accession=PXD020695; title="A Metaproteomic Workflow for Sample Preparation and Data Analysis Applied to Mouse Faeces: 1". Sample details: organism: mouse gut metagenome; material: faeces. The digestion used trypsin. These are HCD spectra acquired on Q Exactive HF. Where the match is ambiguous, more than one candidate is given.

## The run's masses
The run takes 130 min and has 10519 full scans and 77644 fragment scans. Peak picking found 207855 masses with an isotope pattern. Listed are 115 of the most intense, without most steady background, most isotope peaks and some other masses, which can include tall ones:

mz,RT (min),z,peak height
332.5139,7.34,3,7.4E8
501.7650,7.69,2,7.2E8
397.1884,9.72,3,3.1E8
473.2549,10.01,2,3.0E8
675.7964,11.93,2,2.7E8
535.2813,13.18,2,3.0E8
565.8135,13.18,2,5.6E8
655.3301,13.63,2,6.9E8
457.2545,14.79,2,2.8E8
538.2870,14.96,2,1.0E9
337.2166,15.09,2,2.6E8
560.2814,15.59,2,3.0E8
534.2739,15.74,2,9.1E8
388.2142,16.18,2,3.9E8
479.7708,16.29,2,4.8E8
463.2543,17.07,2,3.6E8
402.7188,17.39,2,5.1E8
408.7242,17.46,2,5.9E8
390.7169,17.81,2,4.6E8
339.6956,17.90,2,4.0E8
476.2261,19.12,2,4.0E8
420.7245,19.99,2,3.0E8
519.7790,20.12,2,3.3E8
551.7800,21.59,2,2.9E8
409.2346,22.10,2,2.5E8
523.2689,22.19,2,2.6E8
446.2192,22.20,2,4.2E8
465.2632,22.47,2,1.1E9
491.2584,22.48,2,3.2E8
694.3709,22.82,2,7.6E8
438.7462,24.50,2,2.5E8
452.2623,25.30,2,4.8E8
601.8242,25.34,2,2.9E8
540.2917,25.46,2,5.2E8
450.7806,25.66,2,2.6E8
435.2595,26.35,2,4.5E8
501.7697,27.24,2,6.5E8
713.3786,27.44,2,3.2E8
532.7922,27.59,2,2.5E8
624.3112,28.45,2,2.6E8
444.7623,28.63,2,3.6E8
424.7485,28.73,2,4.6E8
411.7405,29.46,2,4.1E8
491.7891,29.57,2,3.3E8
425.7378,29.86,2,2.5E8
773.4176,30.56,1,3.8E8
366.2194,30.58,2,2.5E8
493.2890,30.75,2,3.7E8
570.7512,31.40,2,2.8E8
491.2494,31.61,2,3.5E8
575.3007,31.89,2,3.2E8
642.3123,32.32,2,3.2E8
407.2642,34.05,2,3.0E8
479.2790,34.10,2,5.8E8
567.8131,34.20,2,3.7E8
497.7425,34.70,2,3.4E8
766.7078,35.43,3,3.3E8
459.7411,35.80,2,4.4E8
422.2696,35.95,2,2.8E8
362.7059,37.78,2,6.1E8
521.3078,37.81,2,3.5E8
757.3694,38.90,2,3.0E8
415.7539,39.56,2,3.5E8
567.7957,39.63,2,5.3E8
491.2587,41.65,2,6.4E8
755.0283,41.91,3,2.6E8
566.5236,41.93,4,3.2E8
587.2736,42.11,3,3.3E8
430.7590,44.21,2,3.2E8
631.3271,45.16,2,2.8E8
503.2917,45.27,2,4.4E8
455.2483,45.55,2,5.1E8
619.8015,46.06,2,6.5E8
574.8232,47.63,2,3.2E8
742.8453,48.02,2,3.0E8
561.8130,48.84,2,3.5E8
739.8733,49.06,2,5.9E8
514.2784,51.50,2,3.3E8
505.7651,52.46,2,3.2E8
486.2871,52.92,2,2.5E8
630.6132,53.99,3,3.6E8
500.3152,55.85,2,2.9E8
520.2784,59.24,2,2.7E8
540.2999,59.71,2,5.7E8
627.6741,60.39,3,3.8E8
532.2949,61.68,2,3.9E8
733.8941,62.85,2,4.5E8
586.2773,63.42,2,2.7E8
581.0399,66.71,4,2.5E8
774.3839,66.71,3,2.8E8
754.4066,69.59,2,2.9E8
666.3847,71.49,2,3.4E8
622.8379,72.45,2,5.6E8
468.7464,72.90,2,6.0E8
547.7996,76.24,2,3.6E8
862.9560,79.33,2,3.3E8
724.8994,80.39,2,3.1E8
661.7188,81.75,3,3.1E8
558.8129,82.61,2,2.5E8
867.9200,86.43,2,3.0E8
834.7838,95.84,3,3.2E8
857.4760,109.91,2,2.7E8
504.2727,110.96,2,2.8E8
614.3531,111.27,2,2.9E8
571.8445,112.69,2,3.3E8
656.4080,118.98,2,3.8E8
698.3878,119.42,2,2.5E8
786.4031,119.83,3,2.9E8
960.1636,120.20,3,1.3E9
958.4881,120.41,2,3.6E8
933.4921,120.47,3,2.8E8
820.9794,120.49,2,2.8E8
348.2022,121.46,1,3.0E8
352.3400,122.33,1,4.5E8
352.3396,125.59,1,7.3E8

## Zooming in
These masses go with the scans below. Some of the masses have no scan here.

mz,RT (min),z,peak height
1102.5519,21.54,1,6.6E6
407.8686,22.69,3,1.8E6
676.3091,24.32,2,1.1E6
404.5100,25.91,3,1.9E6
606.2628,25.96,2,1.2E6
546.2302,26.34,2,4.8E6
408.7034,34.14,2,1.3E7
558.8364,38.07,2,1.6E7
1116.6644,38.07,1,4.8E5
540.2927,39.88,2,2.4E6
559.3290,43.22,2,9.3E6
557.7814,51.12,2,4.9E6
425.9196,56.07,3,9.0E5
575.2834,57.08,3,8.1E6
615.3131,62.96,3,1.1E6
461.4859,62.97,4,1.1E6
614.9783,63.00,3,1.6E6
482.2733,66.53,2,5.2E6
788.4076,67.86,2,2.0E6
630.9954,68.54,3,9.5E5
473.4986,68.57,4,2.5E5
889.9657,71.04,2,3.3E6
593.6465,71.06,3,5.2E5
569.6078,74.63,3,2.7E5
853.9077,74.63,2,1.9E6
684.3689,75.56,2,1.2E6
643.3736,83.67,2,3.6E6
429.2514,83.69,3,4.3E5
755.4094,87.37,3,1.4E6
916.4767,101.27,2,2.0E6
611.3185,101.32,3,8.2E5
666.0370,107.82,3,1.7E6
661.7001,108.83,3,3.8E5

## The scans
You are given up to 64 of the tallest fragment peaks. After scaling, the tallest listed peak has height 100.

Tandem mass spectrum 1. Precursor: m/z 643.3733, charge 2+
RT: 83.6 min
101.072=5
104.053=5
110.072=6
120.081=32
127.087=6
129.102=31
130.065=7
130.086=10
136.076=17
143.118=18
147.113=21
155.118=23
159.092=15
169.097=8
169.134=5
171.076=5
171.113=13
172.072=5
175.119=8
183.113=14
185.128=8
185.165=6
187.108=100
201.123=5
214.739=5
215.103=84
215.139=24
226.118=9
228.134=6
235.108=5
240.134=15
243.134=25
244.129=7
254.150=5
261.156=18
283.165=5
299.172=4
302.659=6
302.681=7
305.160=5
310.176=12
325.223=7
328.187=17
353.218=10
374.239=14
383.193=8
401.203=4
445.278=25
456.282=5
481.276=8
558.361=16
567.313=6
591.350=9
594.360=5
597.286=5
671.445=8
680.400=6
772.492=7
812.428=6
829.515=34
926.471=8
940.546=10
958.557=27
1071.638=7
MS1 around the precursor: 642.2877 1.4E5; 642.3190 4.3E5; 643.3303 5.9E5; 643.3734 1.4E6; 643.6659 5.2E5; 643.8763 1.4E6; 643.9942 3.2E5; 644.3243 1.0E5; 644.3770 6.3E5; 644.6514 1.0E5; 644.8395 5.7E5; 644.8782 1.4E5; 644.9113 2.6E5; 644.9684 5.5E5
Putative IDs:
- DVIEGTIIALNK, 0.99
Peak identities:
129.102,y1-H2O
130.086,y1-NH3
147.113,y1
185.128,int. IA
187.108,a2
215.103,b2
215.139,int. TI
228.134,int. LN
243.134,int. IE
244.129,y2-NH3
261.156,y2
299.172,int. ALN
310.176,b3-H2O
328.187,b3
374.239,y3
401.203,int. IEGT
445.278,y4
558.361,y5
597.286,b6-H2O
671.445,y6
772.492,y7
829.515,y8
940.546,y9-H2O
958.557,y9
1071.638,y10

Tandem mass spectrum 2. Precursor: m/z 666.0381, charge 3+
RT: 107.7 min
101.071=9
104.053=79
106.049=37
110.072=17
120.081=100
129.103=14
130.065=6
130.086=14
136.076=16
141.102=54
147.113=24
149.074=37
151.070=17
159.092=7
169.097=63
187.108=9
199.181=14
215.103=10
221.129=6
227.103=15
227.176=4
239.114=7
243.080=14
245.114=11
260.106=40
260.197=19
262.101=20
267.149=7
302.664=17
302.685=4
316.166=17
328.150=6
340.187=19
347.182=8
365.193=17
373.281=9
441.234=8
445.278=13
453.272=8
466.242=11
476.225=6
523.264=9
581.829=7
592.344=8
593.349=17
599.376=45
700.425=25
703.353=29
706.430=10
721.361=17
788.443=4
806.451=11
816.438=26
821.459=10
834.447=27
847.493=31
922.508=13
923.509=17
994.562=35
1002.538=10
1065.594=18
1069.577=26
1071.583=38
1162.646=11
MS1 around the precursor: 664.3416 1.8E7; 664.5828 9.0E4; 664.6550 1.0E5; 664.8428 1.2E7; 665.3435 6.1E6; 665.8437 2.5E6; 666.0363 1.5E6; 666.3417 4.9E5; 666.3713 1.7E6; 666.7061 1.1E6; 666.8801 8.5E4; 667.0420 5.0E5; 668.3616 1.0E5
Putative IDs: unidentified

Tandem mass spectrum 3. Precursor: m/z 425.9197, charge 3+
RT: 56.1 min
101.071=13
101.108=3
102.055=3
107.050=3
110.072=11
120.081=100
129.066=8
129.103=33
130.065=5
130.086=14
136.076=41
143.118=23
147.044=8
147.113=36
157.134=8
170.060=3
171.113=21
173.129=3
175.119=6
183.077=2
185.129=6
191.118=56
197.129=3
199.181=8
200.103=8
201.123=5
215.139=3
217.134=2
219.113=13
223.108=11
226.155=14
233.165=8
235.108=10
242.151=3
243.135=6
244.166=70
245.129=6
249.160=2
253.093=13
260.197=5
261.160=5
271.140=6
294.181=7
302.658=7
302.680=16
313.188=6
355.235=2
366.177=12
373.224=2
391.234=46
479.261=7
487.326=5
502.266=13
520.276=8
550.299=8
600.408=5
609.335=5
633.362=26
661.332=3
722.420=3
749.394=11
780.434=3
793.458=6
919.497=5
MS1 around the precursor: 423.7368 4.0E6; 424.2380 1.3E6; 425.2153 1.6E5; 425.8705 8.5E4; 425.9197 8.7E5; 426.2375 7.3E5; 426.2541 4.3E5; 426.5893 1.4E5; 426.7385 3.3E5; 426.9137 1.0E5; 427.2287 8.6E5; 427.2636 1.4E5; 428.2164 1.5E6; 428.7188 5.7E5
Putative IDs:
- LGIAQAILHN(deam)PK, 0.98
Peak identities:
101.071,immonium Q
101.108,immonium K
110.072,immonium H
129.103,y1-H2O
130.086,y1-NH3
143.118,a2
147.113,y1
171.113,b2
226.155,y2-H2O
242.151,int. GIA
244.166,y2
271.140,int. AQA
313.188,int. IAQ
355.235,b4
366.177,int. LHN(deam)
479.261,int. ILHN(deam)
609.335,y5
722.420,y6
793.458,y7

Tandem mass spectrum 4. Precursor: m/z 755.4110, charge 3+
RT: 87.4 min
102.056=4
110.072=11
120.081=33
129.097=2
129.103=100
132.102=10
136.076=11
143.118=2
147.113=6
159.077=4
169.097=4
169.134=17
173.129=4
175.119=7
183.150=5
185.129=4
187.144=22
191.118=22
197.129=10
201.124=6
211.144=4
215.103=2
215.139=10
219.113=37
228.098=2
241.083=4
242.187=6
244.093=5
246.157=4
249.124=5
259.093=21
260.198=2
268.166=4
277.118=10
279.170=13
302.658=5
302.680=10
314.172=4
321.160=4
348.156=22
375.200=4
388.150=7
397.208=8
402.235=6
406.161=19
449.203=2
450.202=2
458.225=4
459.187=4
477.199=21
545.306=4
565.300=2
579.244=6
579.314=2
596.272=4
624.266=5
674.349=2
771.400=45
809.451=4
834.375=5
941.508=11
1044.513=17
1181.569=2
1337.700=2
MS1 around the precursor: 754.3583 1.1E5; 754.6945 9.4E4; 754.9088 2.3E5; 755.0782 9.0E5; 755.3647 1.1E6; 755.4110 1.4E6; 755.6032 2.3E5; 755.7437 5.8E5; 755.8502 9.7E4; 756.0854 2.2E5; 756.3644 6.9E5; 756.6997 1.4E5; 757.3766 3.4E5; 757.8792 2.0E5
Putative IDs:
- LKPVAELSIMHPISWADEAR selected as M+1, 0.70
- anything else, 0.30
Peak identities:
102.056,immonium E
110.072,immonium H
175.119,y1
211.144,b4-NH3^2
242.187,b2
246.157,y2
375.200,y3
834.375,y7
1044.513,y9
1181.569,y10

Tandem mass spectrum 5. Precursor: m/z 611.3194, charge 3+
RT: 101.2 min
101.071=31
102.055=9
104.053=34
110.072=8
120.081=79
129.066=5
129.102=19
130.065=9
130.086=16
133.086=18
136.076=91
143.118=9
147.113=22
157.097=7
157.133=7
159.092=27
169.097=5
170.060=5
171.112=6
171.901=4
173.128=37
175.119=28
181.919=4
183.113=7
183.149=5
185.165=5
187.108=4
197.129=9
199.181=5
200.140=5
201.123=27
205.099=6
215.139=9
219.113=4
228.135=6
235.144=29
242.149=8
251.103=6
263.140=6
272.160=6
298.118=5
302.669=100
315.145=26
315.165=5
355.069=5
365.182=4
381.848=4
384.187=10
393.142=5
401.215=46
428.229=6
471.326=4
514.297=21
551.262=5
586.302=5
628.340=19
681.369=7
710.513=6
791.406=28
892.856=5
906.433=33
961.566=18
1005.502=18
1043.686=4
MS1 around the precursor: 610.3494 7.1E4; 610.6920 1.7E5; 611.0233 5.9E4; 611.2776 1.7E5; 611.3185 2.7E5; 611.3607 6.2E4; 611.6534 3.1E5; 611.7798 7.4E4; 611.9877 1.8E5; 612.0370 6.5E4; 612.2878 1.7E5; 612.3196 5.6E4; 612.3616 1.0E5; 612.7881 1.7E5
Putative IDs:
- WQLGTIQVDYNLPER, 0.99
Peak identities:
101.071,immonium Q
102.055,immonium E
136.076,immonium Y
159.092,immonium W
175.119,y1
272.160,int. LGT
298.118,b2-NH3
315.145,b2
384.187,y3-NH3
393.142,int. DYN
401.215,y3
428.229,b3
514.297,y4
586.302,b5
628.340,y5
681.369,b6-H2O
791.406,y6
906.433,y7
1005.502,y8

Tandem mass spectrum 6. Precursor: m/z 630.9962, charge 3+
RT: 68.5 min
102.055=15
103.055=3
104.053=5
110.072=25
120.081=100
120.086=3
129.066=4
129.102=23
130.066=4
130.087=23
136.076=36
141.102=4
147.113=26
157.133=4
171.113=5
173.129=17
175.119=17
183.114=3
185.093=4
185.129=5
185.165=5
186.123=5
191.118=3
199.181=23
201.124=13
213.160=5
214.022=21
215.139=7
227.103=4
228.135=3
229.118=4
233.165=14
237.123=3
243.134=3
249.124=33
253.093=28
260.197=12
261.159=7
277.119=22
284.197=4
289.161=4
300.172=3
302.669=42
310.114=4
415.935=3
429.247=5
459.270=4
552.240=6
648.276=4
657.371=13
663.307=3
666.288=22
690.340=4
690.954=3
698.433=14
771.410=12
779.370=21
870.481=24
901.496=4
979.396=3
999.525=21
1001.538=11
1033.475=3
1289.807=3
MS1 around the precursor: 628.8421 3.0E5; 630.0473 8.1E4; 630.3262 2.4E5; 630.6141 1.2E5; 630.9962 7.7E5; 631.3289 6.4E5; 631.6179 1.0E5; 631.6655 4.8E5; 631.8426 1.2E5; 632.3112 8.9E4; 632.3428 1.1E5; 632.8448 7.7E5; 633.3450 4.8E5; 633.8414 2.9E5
Putative IDs:
- DHGLENLIEGDLRPGQK, 0.99
Peak identities:
102.055,immonium E
110.072,immonium H
129.102,y1-H2O
130.087,y1-NH3
147.113,y1
253.093,b2
310.114,b3
429.247,y4
552.240,b5
648.276,b6-H2O
666.288,b6
698.433,y6
779.370,b7
870.481,y8
999.525,y9

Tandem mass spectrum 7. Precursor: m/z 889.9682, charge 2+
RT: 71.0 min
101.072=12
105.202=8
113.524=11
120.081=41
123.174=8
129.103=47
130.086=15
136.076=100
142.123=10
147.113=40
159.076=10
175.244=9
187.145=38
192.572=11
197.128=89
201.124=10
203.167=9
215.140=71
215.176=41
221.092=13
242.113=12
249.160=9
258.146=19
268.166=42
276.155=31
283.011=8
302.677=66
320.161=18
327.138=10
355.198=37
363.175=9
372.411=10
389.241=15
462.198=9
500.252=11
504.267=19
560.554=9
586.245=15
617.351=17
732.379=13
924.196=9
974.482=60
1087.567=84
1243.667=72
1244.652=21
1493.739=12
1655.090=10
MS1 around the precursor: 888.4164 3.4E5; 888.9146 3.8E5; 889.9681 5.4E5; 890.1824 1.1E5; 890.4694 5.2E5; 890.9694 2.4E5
Putative IDs:
- LTASYGVINQDIDIEK, 0.99
Peak identities:
101.072,immonium Q
129.103,y1-H2O
130.086,y1-NH3
136.076,immonium Y
147.113,y1
159.076,int. AS
187.145,a2
197.128,b2-H2O
215.140,b2
221.092,int. YG
258.146,y2-H2O
268.166,b3-H2O
276.155,y2
320.161,int. YGV
355.198,b4-H2O
389.241,y3
504.267,y4
617.351,y5
732.379,y6
974.482,y8
1087.567,y9
1243.667,y11
1493.739,y13

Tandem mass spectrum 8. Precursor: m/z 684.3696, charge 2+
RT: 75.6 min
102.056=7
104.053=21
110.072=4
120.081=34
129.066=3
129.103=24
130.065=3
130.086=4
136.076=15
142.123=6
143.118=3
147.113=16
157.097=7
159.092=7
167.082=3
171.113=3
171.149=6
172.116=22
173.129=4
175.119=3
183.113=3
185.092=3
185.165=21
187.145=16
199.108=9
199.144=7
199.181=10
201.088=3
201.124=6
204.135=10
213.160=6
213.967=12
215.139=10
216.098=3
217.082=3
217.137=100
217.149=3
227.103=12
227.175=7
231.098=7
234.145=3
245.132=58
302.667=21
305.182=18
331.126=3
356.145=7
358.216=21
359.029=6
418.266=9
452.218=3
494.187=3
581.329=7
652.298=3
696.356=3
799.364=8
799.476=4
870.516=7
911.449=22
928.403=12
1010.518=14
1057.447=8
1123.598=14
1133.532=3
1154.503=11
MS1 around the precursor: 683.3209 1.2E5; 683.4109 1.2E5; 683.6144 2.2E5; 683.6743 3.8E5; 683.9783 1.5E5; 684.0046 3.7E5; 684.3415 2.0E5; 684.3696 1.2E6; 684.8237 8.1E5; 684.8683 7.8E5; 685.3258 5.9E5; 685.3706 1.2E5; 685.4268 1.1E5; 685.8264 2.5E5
Putative IDs:
- MILVNTDYITGK, 0.99
Peak identities:
104.053,immonium M
129.103,y1-H2O
130.086,y1-NH3
136.076,immonium Y
147.113,y1
185.165,int. LV-CO
187.145,int. IT-CO
199.181,int. IL-CO
204.135,y2
213.160,int. LV
215.139,int. IT
216.098,int. NT
217.082,int. TD
217.137,a2
227.175,int. IL
245.132,b2
305.182,y3
331.126,int. NTD
358.216,b3
418.266,y4
494.187,int. NTDY
581.329,y5
696.356,y6
911.449,y8
1010.518,y9
1123.598,y10

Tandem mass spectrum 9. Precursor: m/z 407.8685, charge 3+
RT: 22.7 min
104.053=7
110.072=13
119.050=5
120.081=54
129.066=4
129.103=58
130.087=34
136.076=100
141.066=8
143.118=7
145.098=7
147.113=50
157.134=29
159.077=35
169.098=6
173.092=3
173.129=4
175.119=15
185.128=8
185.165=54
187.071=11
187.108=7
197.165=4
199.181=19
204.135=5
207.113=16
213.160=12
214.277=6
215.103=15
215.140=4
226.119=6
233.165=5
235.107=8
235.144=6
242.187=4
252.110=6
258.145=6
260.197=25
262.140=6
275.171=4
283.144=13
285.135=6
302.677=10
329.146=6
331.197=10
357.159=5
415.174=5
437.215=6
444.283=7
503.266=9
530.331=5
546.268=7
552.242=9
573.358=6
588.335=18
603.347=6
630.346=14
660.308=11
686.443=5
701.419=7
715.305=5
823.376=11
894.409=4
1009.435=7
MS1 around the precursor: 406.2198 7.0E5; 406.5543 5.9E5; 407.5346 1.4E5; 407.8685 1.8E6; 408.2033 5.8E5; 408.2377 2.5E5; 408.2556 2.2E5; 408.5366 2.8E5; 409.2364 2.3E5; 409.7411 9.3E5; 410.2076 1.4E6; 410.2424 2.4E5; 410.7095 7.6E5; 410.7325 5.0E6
Putative IDs:
- IVDAYNHFDK, 0.98
Peak identities:
110.072,immonium H
120.081,immonium F
129.103,y1-H2O
130.087,y1-NH3
136.076,immonium Y
147.113,y1
159.077,int. DA-CO
185.165,a2
187.071,int. DA
187.108,int. VD-CO
207.113,int. AY-CO
213.160,b2
215.103,int. VD
235.107,int. AY
252.110,int. NH
262.140,y2
285.135,int. HF
415.174,int. YNH
546.268,y4
660.308,y5
823.376,y6
894.409,y7
1009.435,y8

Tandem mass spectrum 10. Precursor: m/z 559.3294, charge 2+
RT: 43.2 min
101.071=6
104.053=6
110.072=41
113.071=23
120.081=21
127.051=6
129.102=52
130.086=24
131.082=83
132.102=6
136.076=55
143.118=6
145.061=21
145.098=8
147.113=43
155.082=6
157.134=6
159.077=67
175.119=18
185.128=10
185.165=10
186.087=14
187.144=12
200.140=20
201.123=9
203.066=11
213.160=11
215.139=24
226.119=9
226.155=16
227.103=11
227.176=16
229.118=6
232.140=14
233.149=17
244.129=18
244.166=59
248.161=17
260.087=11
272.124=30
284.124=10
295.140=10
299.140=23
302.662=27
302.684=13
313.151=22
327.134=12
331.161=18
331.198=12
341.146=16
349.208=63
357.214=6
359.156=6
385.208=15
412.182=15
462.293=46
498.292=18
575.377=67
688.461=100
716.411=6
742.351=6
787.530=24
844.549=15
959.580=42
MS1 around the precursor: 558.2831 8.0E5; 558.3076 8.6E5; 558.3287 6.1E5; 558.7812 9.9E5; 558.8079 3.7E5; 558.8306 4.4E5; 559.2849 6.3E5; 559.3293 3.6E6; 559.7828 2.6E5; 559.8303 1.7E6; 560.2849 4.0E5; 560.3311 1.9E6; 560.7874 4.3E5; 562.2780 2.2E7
Putative IDs:
- ASN(deam)GVIIITTK, 0.90
- ASN(deam)GVILITTK, 0.05
Peak identities, taking the likeliest candidate:
129.102,y1-H2O
130.086,y1-NH3
131.082,a2
147.113,y1
159.077,b2
185.165,int. VI-CO
187.144,int. IT-CO
203.066,int. SN(deam)
213.160,int. VI
215.139,int. IT
227.176,int. II
248.161,y2
260.087,int. SN(deam)G
272.124,int. N(deam)GV
331.198,y3-H2O
349.208,y3
359.156,int. SN(deam)GV
385.208,int. N(deam)GVI
412.182,b5-H2O
462.293,y4
575.377,y5
688.461,y6
787.530,y7
844.549,y8
959.580,y9

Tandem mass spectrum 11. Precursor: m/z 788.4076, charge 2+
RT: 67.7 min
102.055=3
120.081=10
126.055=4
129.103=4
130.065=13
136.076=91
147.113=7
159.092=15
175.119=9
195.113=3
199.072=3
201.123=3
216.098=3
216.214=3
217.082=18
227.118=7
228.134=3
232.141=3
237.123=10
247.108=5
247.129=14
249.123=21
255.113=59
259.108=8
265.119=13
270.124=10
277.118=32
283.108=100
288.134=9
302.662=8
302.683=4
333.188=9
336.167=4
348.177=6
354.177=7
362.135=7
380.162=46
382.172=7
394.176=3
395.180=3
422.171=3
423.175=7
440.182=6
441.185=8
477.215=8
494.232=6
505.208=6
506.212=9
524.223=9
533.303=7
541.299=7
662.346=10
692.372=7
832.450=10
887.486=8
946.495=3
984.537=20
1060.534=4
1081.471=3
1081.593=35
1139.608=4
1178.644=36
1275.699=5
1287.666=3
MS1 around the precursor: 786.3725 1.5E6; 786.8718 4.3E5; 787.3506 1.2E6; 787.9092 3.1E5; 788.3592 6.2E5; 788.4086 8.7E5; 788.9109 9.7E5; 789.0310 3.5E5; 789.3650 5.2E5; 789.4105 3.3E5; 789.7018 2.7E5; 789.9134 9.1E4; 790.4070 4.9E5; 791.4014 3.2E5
Putative IDs:
- WTLNNNGLETVTGR selected as M+1, 0.90
Peak identities:
102.055,immonium E
159.092,immonium W
175.119,y1
232.141,y2
270.124,b2-H2O
288.134,b2
333.188,y3
533.303,y5
662.346,y6
832.450,y8
946.495,y9
1060.534,y10
1287.666,y12

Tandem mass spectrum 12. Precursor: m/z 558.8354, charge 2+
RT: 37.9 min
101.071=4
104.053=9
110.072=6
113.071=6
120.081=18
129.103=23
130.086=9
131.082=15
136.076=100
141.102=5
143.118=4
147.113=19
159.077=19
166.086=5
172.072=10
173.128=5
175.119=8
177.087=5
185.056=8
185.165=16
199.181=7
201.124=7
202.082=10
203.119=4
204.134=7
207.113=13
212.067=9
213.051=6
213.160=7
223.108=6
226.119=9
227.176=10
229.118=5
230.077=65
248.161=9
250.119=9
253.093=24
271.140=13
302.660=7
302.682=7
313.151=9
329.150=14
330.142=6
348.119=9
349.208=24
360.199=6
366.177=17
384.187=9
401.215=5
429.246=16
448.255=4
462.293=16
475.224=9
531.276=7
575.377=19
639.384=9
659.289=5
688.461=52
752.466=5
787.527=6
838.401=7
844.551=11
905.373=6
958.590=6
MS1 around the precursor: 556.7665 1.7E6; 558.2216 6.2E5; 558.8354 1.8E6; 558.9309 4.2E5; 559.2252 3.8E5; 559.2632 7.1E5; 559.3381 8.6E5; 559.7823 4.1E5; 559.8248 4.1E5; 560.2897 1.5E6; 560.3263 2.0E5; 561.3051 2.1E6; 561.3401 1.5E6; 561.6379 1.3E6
Relative to scan 10, this peptide measures about 0.99 Da lighter. The peaks in common include scan 10's y1, y2, y3, y4, y5, y6, y7 and y8. Shifted by that mass: that scan's y9 to 958.590.
Putative IDs:
- ASNGVIIITTK, 0.95
- ASNGVILITTK, 0.05
Peak identities, taking the likeliest candidate:
129.103,y1-H2O
130.086,y1-NH3
131.082,a2
147.113,y1
159.077,b2
248.161,y2
271.140,int. NGV
330.142,b4
349.208,y3
462.293,y4
575.377,y5
688.461,y6
787.527,y7
844.551,y8
958.590,y9

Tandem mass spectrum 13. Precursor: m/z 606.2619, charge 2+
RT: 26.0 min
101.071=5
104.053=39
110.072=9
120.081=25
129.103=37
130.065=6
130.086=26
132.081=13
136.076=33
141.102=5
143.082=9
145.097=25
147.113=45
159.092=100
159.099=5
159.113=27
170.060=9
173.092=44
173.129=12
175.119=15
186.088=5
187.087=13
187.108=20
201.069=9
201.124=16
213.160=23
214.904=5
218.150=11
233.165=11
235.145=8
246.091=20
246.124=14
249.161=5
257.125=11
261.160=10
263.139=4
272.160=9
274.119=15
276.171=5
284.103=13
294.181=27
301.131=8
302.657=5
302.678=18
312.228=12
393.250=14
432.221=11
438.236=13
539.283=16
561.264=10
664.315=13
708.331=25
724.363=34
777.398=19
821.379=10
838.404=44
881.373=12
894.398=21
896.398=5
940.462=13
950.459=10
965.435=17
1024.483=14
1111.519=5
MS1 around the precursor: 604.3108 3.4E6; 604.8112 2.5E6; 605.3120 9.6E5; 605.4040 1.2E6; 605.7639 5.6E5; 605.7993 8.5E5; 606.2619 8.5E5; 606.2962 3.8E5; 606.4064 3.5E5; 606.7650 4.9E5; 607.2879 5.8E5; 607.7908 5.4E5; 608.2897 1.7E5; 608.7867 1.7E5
Putative IDs:
- MNAGEFEEGAR selected as M+1, 0.85
- anything else, 0.15
Peak identities:
104.053,immonium M
120.081,immonium F
175.119,y1
246.091,b2
432.221,y4
561.264,y5
708.331,y6
894.398,y8
965.435,y9

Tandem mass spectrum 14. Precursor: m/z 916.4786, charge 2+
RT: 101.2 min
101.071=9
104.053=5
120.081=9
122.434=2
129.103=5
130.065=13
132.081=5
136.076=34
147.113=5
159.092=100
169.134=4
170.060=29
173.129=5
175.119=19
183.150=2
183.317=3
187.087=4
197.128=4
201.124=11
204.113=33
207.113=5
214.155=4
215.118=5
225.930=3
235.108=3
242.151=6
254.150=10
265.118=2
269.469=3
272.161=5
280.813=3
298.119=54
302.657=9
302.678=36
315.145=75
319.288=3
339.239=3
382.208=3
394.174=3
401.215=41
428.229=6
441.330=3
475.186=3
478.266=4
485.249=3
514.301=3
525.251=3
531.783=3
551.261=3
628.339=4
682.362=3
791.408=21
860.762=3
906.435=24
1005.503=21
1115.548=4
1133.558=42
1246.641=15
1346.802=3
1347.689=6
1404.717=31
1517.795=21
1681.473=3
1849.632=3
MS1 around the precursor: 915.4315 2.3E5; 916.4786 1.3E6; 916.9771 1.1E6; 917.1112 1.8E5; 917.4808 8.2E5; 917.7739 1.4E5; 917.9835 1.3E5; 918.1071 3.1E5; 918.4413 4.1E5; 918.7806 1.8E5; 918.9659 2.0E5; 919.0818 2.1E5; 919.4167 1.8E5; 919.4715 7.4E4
The same neutral mass as scan 5, in a different charge state and at about the same time. Recurring here: scan 5's b3, y1, y3, y4, y5, y6, y7 and y8.
Putative IDs:
- WQLGTIQVDYNLPER, 0.90
Peak identities:
101.071,immonium Q
136.076,immonium Y
159.092,immonium W
175.119,y1
214.155,int. QL-CO
242.151,int. QL
254.150,int. LGT-H2O
272.161,int. LGT
298.119,b2-NH3
315.145,b2
401.215,y3
428.229,b3
485.249,b4
514.301,y4
628.339,y5
682.362,b6-NH3
791.408,y6
906.435,y7
1005.503,y8
1115.548,y9-H2O
1133.558,y9
1246.641,y10
1347.689,y11
1404.717,y12
1517.795,y13

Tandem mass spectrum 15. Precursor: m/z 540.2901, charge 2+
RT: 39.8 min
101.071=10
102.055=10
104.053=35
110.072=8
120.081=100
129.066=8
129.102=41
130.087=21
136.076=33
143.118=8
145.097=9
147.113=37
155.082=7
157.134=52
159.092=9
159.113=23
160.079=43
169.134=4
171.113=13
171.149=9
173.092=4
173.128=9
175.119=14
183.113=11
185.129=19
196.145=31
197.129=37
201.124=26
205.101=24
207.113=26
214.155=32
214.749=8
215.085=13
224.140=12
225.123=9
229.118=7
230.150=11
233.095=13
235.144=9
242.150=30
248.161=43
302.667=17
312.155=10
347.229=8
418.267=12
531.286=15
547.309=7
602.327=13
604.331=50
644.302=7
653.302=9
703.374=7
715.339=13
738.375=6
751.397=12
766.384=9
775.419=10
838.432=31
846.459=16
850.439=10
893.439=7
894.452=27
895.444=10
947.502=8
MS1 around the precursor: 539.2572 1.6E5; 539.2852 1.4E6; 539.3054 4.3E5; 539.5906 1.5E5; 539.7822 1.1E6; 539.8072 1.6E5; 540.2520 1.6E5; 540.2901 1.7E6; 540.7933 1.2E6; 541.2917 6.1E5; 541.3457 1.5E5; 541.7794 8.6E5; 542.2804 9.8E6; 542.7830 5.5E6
Putative IDs:
- QLSFGEAVTK, 0.99
Peak identities:
101.071,a1
102.055,immonium E
120.081,immonium F
129.102,y1-H2O
130.087,y1-NH3
143.118,int. AV-CO
147.113,y1
171.113,int. AV
173.128,int. LS-CO
183.113,int. LS-H2O
201.124,int. LS
214.155,a2
224.140,b2-H2O
225.123,b2-NH3
230.150,y2-H2O
242.150,b2
248.161,y2
302.667,y6^2
312.155,b3-NH3
347.229,y3
418.267,y4
531.286,precursor-H2O^2
547.309,y5
604.331,y6
644.302,b6-H2O
715.339,b7-H2O
751.397,y7
838.432,y8

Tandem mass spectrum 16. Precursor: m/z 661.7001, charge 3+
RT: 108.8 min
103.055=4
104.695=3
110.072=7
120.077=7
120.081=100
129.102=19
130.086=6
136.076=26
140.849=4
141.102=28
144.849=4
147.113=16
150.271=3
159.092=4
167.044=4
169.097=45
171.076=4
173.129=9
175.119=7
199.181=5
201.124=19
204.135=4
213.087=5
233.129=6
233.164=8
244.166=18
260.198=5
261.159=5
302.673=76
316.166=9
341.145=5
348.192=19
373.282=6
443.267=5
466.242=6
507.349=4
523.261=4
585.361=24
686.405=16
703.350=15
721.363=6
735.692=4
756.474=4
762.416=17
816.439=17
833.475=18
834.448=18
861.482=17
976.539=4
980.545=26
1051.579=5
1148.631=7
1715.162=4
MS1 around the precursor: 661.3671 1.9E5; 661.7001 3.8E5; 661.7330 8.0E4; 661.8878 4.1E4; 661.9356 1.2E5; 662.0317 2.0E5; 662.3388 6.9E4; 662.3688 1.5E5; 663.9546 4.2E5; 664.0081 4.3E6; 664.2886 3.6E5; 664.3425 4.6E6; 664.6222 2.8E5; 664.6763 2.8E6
Putative IDs:
- NIHTGPTLPAFFTPDILK selected as M+1, 0.99
Peak identities:
110.072,immonium H
120.081,immonium F
129.102,y1-H2O
130.086,y1-NH3
141.102,int. PA-CO
147.113,y1
169.097,int. PA
213.087,int. PD
260.198,y2
316.166,int. PAF
373.282,y3
466.242,b4
523.261,b5
585.361,y5
686.405,y6
703.350,b7-H2O
721.363,b7
816.439,b8-H2O
833.475,y7
834.448,b8
980.545,y8
1051.579,y9
1148.631,y10

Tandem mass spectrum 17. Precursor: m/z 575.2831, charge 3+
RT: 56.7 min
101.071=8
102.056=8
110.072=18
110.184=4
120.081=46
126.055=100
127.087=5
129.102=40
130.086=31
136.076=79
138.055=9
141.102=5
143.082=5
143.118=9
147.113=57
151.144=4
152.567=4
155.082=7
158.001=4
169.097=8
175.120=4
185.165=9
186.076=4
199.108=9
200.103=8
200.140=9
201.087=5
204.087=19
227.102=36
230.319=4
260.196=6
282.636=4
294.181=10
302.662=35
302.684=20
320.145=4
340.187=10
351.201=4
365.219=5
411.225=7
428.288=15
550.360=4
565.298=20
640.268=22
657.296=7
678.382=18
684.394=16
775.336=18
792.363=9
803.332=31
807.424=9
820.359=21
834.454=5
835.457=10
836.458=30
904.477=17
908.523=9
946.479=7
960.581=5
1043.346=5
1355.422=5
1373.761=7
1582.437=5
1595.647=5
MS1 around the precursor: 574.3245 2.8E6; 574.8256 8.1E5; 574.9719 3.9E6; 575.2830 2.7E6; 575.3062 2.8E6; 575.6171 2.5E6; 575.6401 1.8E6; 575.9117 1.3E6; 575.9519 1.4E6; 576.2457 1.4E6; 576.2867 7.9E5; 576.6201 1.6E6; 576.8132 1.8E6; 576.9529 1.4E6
Putative IDs:
- QADREGYPEIAEAFK, 0.99
Peak identities:
101.071,a1
102.056,immonium E
120.081,immonium F
129.102,y1-H2O
130.086,y1-NH3
136.076,immonium Y
147.113,y1
199.108,int. PE-CO
200.103,b2
201.087,int. AE
227.102,int. PE
294.181,y2
320.145,b6-H2O^2
340.187,int. PEI
365.219,y3
411.225,int. PEIA
565.298,y5
640.268,b6-NH3
657.296,b6
678.382,y6
792.363,a7
803.332,b7-NH3
807.424,y7
820.359,b7
904.477,y8

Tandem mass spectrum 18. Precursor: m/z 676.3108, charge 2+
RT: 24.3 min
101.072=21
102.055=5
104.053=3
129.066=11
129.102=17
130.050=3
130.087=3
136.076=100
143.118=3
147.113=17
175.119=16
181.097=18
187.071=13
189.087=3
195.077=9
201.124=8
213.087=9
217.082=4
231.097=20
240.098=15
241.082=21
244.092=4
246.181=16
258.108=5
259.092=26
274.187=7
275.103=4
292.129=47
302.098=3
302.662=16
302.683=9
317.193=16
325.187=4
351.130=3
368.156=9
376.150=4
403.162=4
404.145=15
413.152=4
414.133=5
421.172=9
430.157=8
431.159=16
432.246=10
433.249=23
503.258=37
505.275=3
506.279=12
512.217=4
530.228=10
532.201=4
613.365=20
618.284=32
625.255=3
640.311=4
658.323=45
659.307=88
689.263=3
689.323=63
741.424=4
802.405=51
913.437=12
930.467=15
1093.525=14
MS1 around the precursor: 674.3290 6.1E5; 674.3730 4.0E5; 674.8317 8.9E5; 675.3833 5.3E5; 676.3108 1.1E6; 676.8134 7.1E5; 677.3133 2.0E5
Putative IDs:
- EEYQLADGEAAR, 0.99
Peak identities:
101.072,immonium Q
102.055,a1
136.076,immonium Y
175.119,y1
187.071,int. AD
231.097,a2
240.098,int. GEA-H2O
241.082,b2-H2O
244.092,int. ADG
258.108,int. GEA
259.092,b2
292.129,int. YQ
302.098,int. DGE
317.193,y3
403.162,int. EYQ-H2O
404.145,b3-H2O
421.172,int. EYQ
503.258,y5
532.201,b4-H2O
618.284,y6
689.323,y7
802.405,y8
913.437,y9-NH3
930.467,y9
1093.525,y10

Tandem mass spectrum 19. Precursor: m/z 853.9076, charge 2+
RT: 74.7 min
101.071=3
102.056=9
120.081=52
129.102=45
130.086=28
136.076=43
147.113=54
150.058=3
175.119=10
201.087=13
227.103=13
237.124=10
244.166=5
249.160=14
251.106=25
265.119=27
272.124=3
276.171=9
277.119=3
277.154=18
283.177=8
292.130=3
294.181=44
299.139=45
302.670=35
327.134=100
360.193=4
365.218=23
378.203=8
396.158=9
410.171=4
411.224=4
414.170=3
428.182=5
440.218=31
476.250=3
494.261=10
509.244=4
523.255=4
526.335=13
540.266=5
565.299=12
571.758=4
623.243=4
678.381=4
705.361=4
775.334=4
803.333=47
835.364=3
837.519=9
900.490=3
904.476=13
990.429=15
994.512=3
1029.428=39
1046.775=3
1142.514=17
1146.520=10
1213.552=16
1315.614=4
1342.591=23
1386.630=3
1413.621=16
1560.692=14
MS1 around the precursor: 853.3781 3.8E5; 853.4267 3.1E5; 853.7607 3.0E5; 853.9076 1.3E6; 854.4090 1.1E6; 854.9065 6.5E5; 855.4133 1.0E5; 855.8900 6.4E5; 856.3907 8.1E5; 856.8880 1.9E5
Compared with scan 17, the neutral mass is about 17.03 Da lighter. Recurring here: scan 17's y1, y2, y3, y5, y6 and y8. Moved by the same mass: that scan's b7 to 803.333.
Putative IDs:
- (pyro)-QADREGYPEIAEAFK, 0.99
Peak identities:
101.071,immonium Q
102.056,immonium E
120.081,immonium F
129.102,y1-H2O
130.086,y1-NH3
136.076,immonium Y
147.113,y1
201.087,int. AE
227.103,int. PE
272.124,int. AEA
276.171,y2-H2O
277.154,y2-NH3
294.181,y2
365.218,y3
411.224,int. PEIA
476.250,y4-H2O
494.261,y4
540.266,int. PEIAE
565.299,y5
571.758,b10^2
623.243,b6-NH3
678.381,y6
705.361,y12^2
775.334,a7
803.333,b7
904.476,y8
1029.428,b9
1142.514,b10
1213.552,b11
1342.591,b12
1413.621,b13
1560.692,b14

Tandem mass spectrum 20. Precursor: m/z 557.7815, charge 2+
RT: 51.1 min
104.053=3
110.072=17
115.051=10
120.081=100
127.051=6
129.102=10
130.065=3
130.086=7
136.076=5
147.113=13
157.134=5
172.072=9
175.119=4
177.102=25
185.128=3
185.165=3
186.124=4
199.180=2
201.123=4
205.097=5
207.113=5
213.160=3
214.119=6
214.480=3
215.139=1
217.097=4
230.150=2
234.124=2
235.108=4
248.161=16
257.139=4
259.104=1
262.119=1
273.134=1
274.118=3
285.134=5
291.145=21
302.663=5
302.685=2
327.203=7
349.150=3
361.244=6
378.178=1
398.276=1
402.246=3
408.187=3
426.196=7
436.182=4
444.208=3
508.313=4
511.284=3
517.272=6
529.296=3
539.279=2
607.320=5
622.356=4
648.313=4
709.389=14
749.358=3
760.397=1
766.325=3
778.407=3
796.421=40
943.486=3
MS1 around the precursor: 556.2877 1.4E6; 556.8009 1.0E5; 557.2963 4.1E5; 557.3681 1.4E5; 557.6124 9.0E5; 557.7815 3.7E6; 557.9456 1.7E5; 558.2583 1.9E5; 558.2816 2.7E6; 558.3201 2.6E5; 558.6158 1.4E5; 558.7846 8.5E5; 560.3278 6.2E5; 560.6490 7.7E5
Putative IDs:
- GGGFSSNFLTK, 0.99
Peak identities:
115.051,b2
120.081,immonium F
129.102,y1-H2O
130.086,y1-NH3
147.113,y1
172.072,b3
177.102,int. GF-CO
205.097,int. GF
207.113,int. FS-CO
215.139,int. LT
217.097,int. FS-H2O
230.150,y2-H2O
234.124,int. NF-CO
235.108,int. FS
248.161,y2
262.119,int. NF
349.150,int. SNF
361.244,y3
436.182,int. FSSN
508.313,y4
622.356,y5
709.389,y6
778.407,y7-H2O
796.421,y7
943.486,y8

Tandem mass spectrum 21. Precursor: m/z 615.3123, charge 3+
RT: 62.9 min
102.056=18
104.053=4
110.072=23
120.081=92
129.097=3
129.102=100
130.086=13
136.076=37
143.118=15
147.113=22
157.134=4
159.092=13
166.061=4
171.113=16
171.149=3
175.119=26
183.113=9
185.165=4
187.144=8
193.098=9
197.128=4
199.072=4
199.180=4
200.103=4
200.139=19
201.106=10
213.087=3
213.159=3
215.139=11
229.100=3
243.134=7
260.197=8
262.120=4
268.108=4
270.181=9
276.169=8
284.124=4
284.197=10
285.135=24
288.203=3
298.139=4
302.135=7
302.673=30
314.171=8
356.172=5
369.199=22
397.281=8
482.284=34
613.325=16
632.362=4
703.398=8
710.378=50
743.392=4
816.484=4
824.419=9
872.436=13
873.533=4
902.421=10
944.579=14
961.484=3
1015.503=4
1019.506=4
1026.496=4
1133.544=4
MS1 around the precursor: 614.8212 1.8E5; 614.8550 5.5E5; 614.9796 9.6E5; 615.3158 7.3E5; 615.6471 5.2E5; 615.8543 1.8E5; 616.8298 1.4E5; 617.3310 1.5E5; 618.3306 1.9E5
Putative IDs:
- AKVDSLEEFNPMLGHR selected as M+1, 0.99
Peak identities:
102.056,immonium E
104.053,immonium M
110.072,immonium H
120.081,immonium F
175.119,y1
183.113,b2-NH3
200.139,b2
284.124,int. VDS-H2O
302.135,int. VDS
369.199,y3
482.284,y4
613.325,y5
710.378,y6
743.392,b7
824.419,y7
872.436,b8
1019.506,b9
1133.544,b10

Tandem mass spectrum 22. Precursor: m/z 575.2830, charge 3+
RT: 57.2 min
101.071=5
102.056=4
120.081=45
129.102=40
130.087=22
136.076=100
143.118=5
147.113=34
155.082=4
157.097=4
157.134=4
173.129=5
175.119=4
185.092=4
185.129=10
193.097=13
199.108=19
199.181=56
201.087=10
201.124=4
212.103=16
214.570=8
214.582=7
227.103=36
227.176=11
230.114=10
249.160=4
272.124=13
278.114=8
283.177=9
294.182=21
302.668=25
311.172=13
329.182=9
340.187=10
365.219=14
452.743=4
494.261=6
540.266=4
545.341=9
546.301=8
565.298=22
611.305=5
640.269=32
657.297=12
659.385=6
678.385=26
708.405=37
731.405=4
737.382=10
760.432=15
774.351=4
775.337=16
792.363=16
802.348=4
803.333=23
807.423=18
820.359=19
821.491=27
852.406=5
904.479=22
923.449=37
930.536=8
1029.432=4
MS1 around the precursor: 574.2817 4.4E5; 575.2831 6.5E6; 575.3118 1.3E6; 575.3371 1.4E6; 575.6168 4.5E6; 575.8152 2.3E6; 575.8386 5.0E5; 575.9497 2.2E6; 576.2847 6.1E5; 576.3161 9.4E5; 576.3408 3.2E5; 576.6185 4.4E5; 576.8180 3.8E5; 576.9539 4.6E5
Same precursor as scan 17. The peaks in common include that scan's b7, y1, y2, y3, y5, y6, y7 and y8.
Putative IDs:
- QADREGYPEIAEAFK, 0.99
Peak identities:
101.071,a1
102.056,immonium E
120.081,immonium F
129.102,y1-H2O
130.087,y1-NH3
136.076,immonium Y
147.113,y1
157.134,int. IA-CO
185.129,int. IA
199.108,int. PE-CO
201.087,int. AE
227.103,int. PE
272.124,int. AEA
294.182,y2
340.187,int. PEI
365.219,y3
452.743,y8^2
494.261,y4
540.266,int. PEIAE
565.298,y5
611.305,int. PEIAEA
640.269,b6-NH3
657.297,b6
678.385,y6
792.363,a7
802.348,b7-H2O
803.333,b7-NH3
807.423,y7
820.359,b7
904.479,y8
1029.432,b9-NH3

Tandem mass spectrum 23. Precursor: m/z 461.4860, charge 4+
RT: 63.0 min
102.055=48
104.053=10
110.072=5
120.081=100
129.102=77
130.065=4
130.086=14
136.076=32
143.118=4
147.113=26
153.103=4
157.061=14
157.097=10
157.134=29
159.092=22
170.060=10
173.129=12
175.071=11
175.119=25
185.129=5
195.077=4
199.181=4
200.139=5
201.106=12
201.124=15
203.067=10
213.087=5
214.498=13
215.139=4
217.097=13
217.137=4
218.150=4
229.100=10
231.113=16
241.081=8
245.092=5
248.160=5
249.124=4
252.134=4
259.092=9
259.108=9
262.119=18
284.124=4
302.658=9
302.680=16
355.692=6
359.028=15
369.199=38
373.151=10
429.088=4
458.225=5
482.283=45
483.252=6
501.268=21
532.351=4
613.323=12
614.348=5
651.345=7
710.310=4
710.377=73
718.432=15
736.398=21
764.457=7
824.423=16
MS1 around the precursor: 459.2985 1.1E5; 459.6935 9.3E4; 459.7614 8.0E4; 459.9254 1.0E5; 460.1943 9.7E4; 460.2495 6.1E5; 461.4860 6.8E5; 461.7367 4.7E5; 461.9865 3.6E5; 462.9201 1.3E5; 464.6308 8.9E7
Putative IDs:
- AKVDSLEEFNPMLGHR, 0.99
Peak identities:
102.055,immonium E
104.053,immonium M
110.072,immonium H
120.081,immonium F
175.119,y1
200.139,b2
355.692,y6^2
369.199,y3
482.283,y4
483.252,b5-H2O
501.268,b5
613.323,y5
614.348,b6
710.377,y6
824.423,y7

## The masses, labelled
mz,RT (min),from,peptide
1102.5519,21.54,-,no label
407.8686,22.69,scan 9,IVDAYNHFDK
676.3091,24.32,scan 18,EEYQLADGEAAR
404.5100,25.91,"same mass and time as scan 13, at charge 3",MNAGEFEEGAR selected as M+1
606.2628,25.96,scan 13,MNAGEFEEGAR selected as M+1
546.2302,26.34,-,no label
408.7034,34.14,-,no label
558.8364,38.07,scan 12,ASNGVIIITTK
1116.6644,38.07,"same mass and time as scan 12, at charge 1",ASNGVIIITTK
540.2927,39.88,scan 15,QLSFGEAVTK
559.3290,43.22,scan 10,ASN(deam)GVIIITTK
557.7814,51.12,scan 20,GGGFSSNFLTK
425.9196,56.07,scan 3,LGIAQAILHN(deam)PK
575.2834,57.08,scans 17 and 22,QADREGYPEIAEAFK
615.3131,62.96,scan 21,AKVDSLEEFNPMLGHR selected as M+1
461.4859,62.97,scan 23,AKVDSLEEFNPMLGHR
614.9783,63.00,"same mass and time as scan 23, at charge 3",AKVDSLEEFNPMLGHR
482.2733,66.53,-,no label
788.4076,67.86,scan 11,WTLNNNGLETVTGR selected as M+1
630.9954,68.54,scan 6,DHGLENLIEGDLRPGQK
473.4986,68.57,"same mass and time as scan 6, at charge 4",DHGLENLIEGDLRPGQK
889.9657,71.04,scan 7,LTASYGVINQDIDIEK
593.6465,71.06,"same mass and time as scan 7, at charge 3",LTASYGVINQDIDIEK
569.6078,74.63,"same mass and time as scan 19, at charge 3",(pyro)-QADREGYPEIAEAFK
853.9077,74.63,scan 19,(pyro)-QADREGYPEIAEAFK
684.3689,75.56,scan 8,MILVNTDYITGK
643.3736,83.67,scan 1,DVIEGTIIALNK
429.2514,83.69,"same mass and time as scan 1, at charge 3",DVIEGTIIALNK
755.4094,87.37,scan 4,LKPVAELSIMHPISWADEAR selected as M+1 (uncertain)
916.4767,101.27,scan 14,WQLGTIQVDYNLPER
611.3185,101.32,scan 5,WQLGTIQVDYNLPER
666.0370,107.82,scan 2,no label
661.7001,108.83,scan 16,NIHTGPTLPAFFTPDILK selected as M+1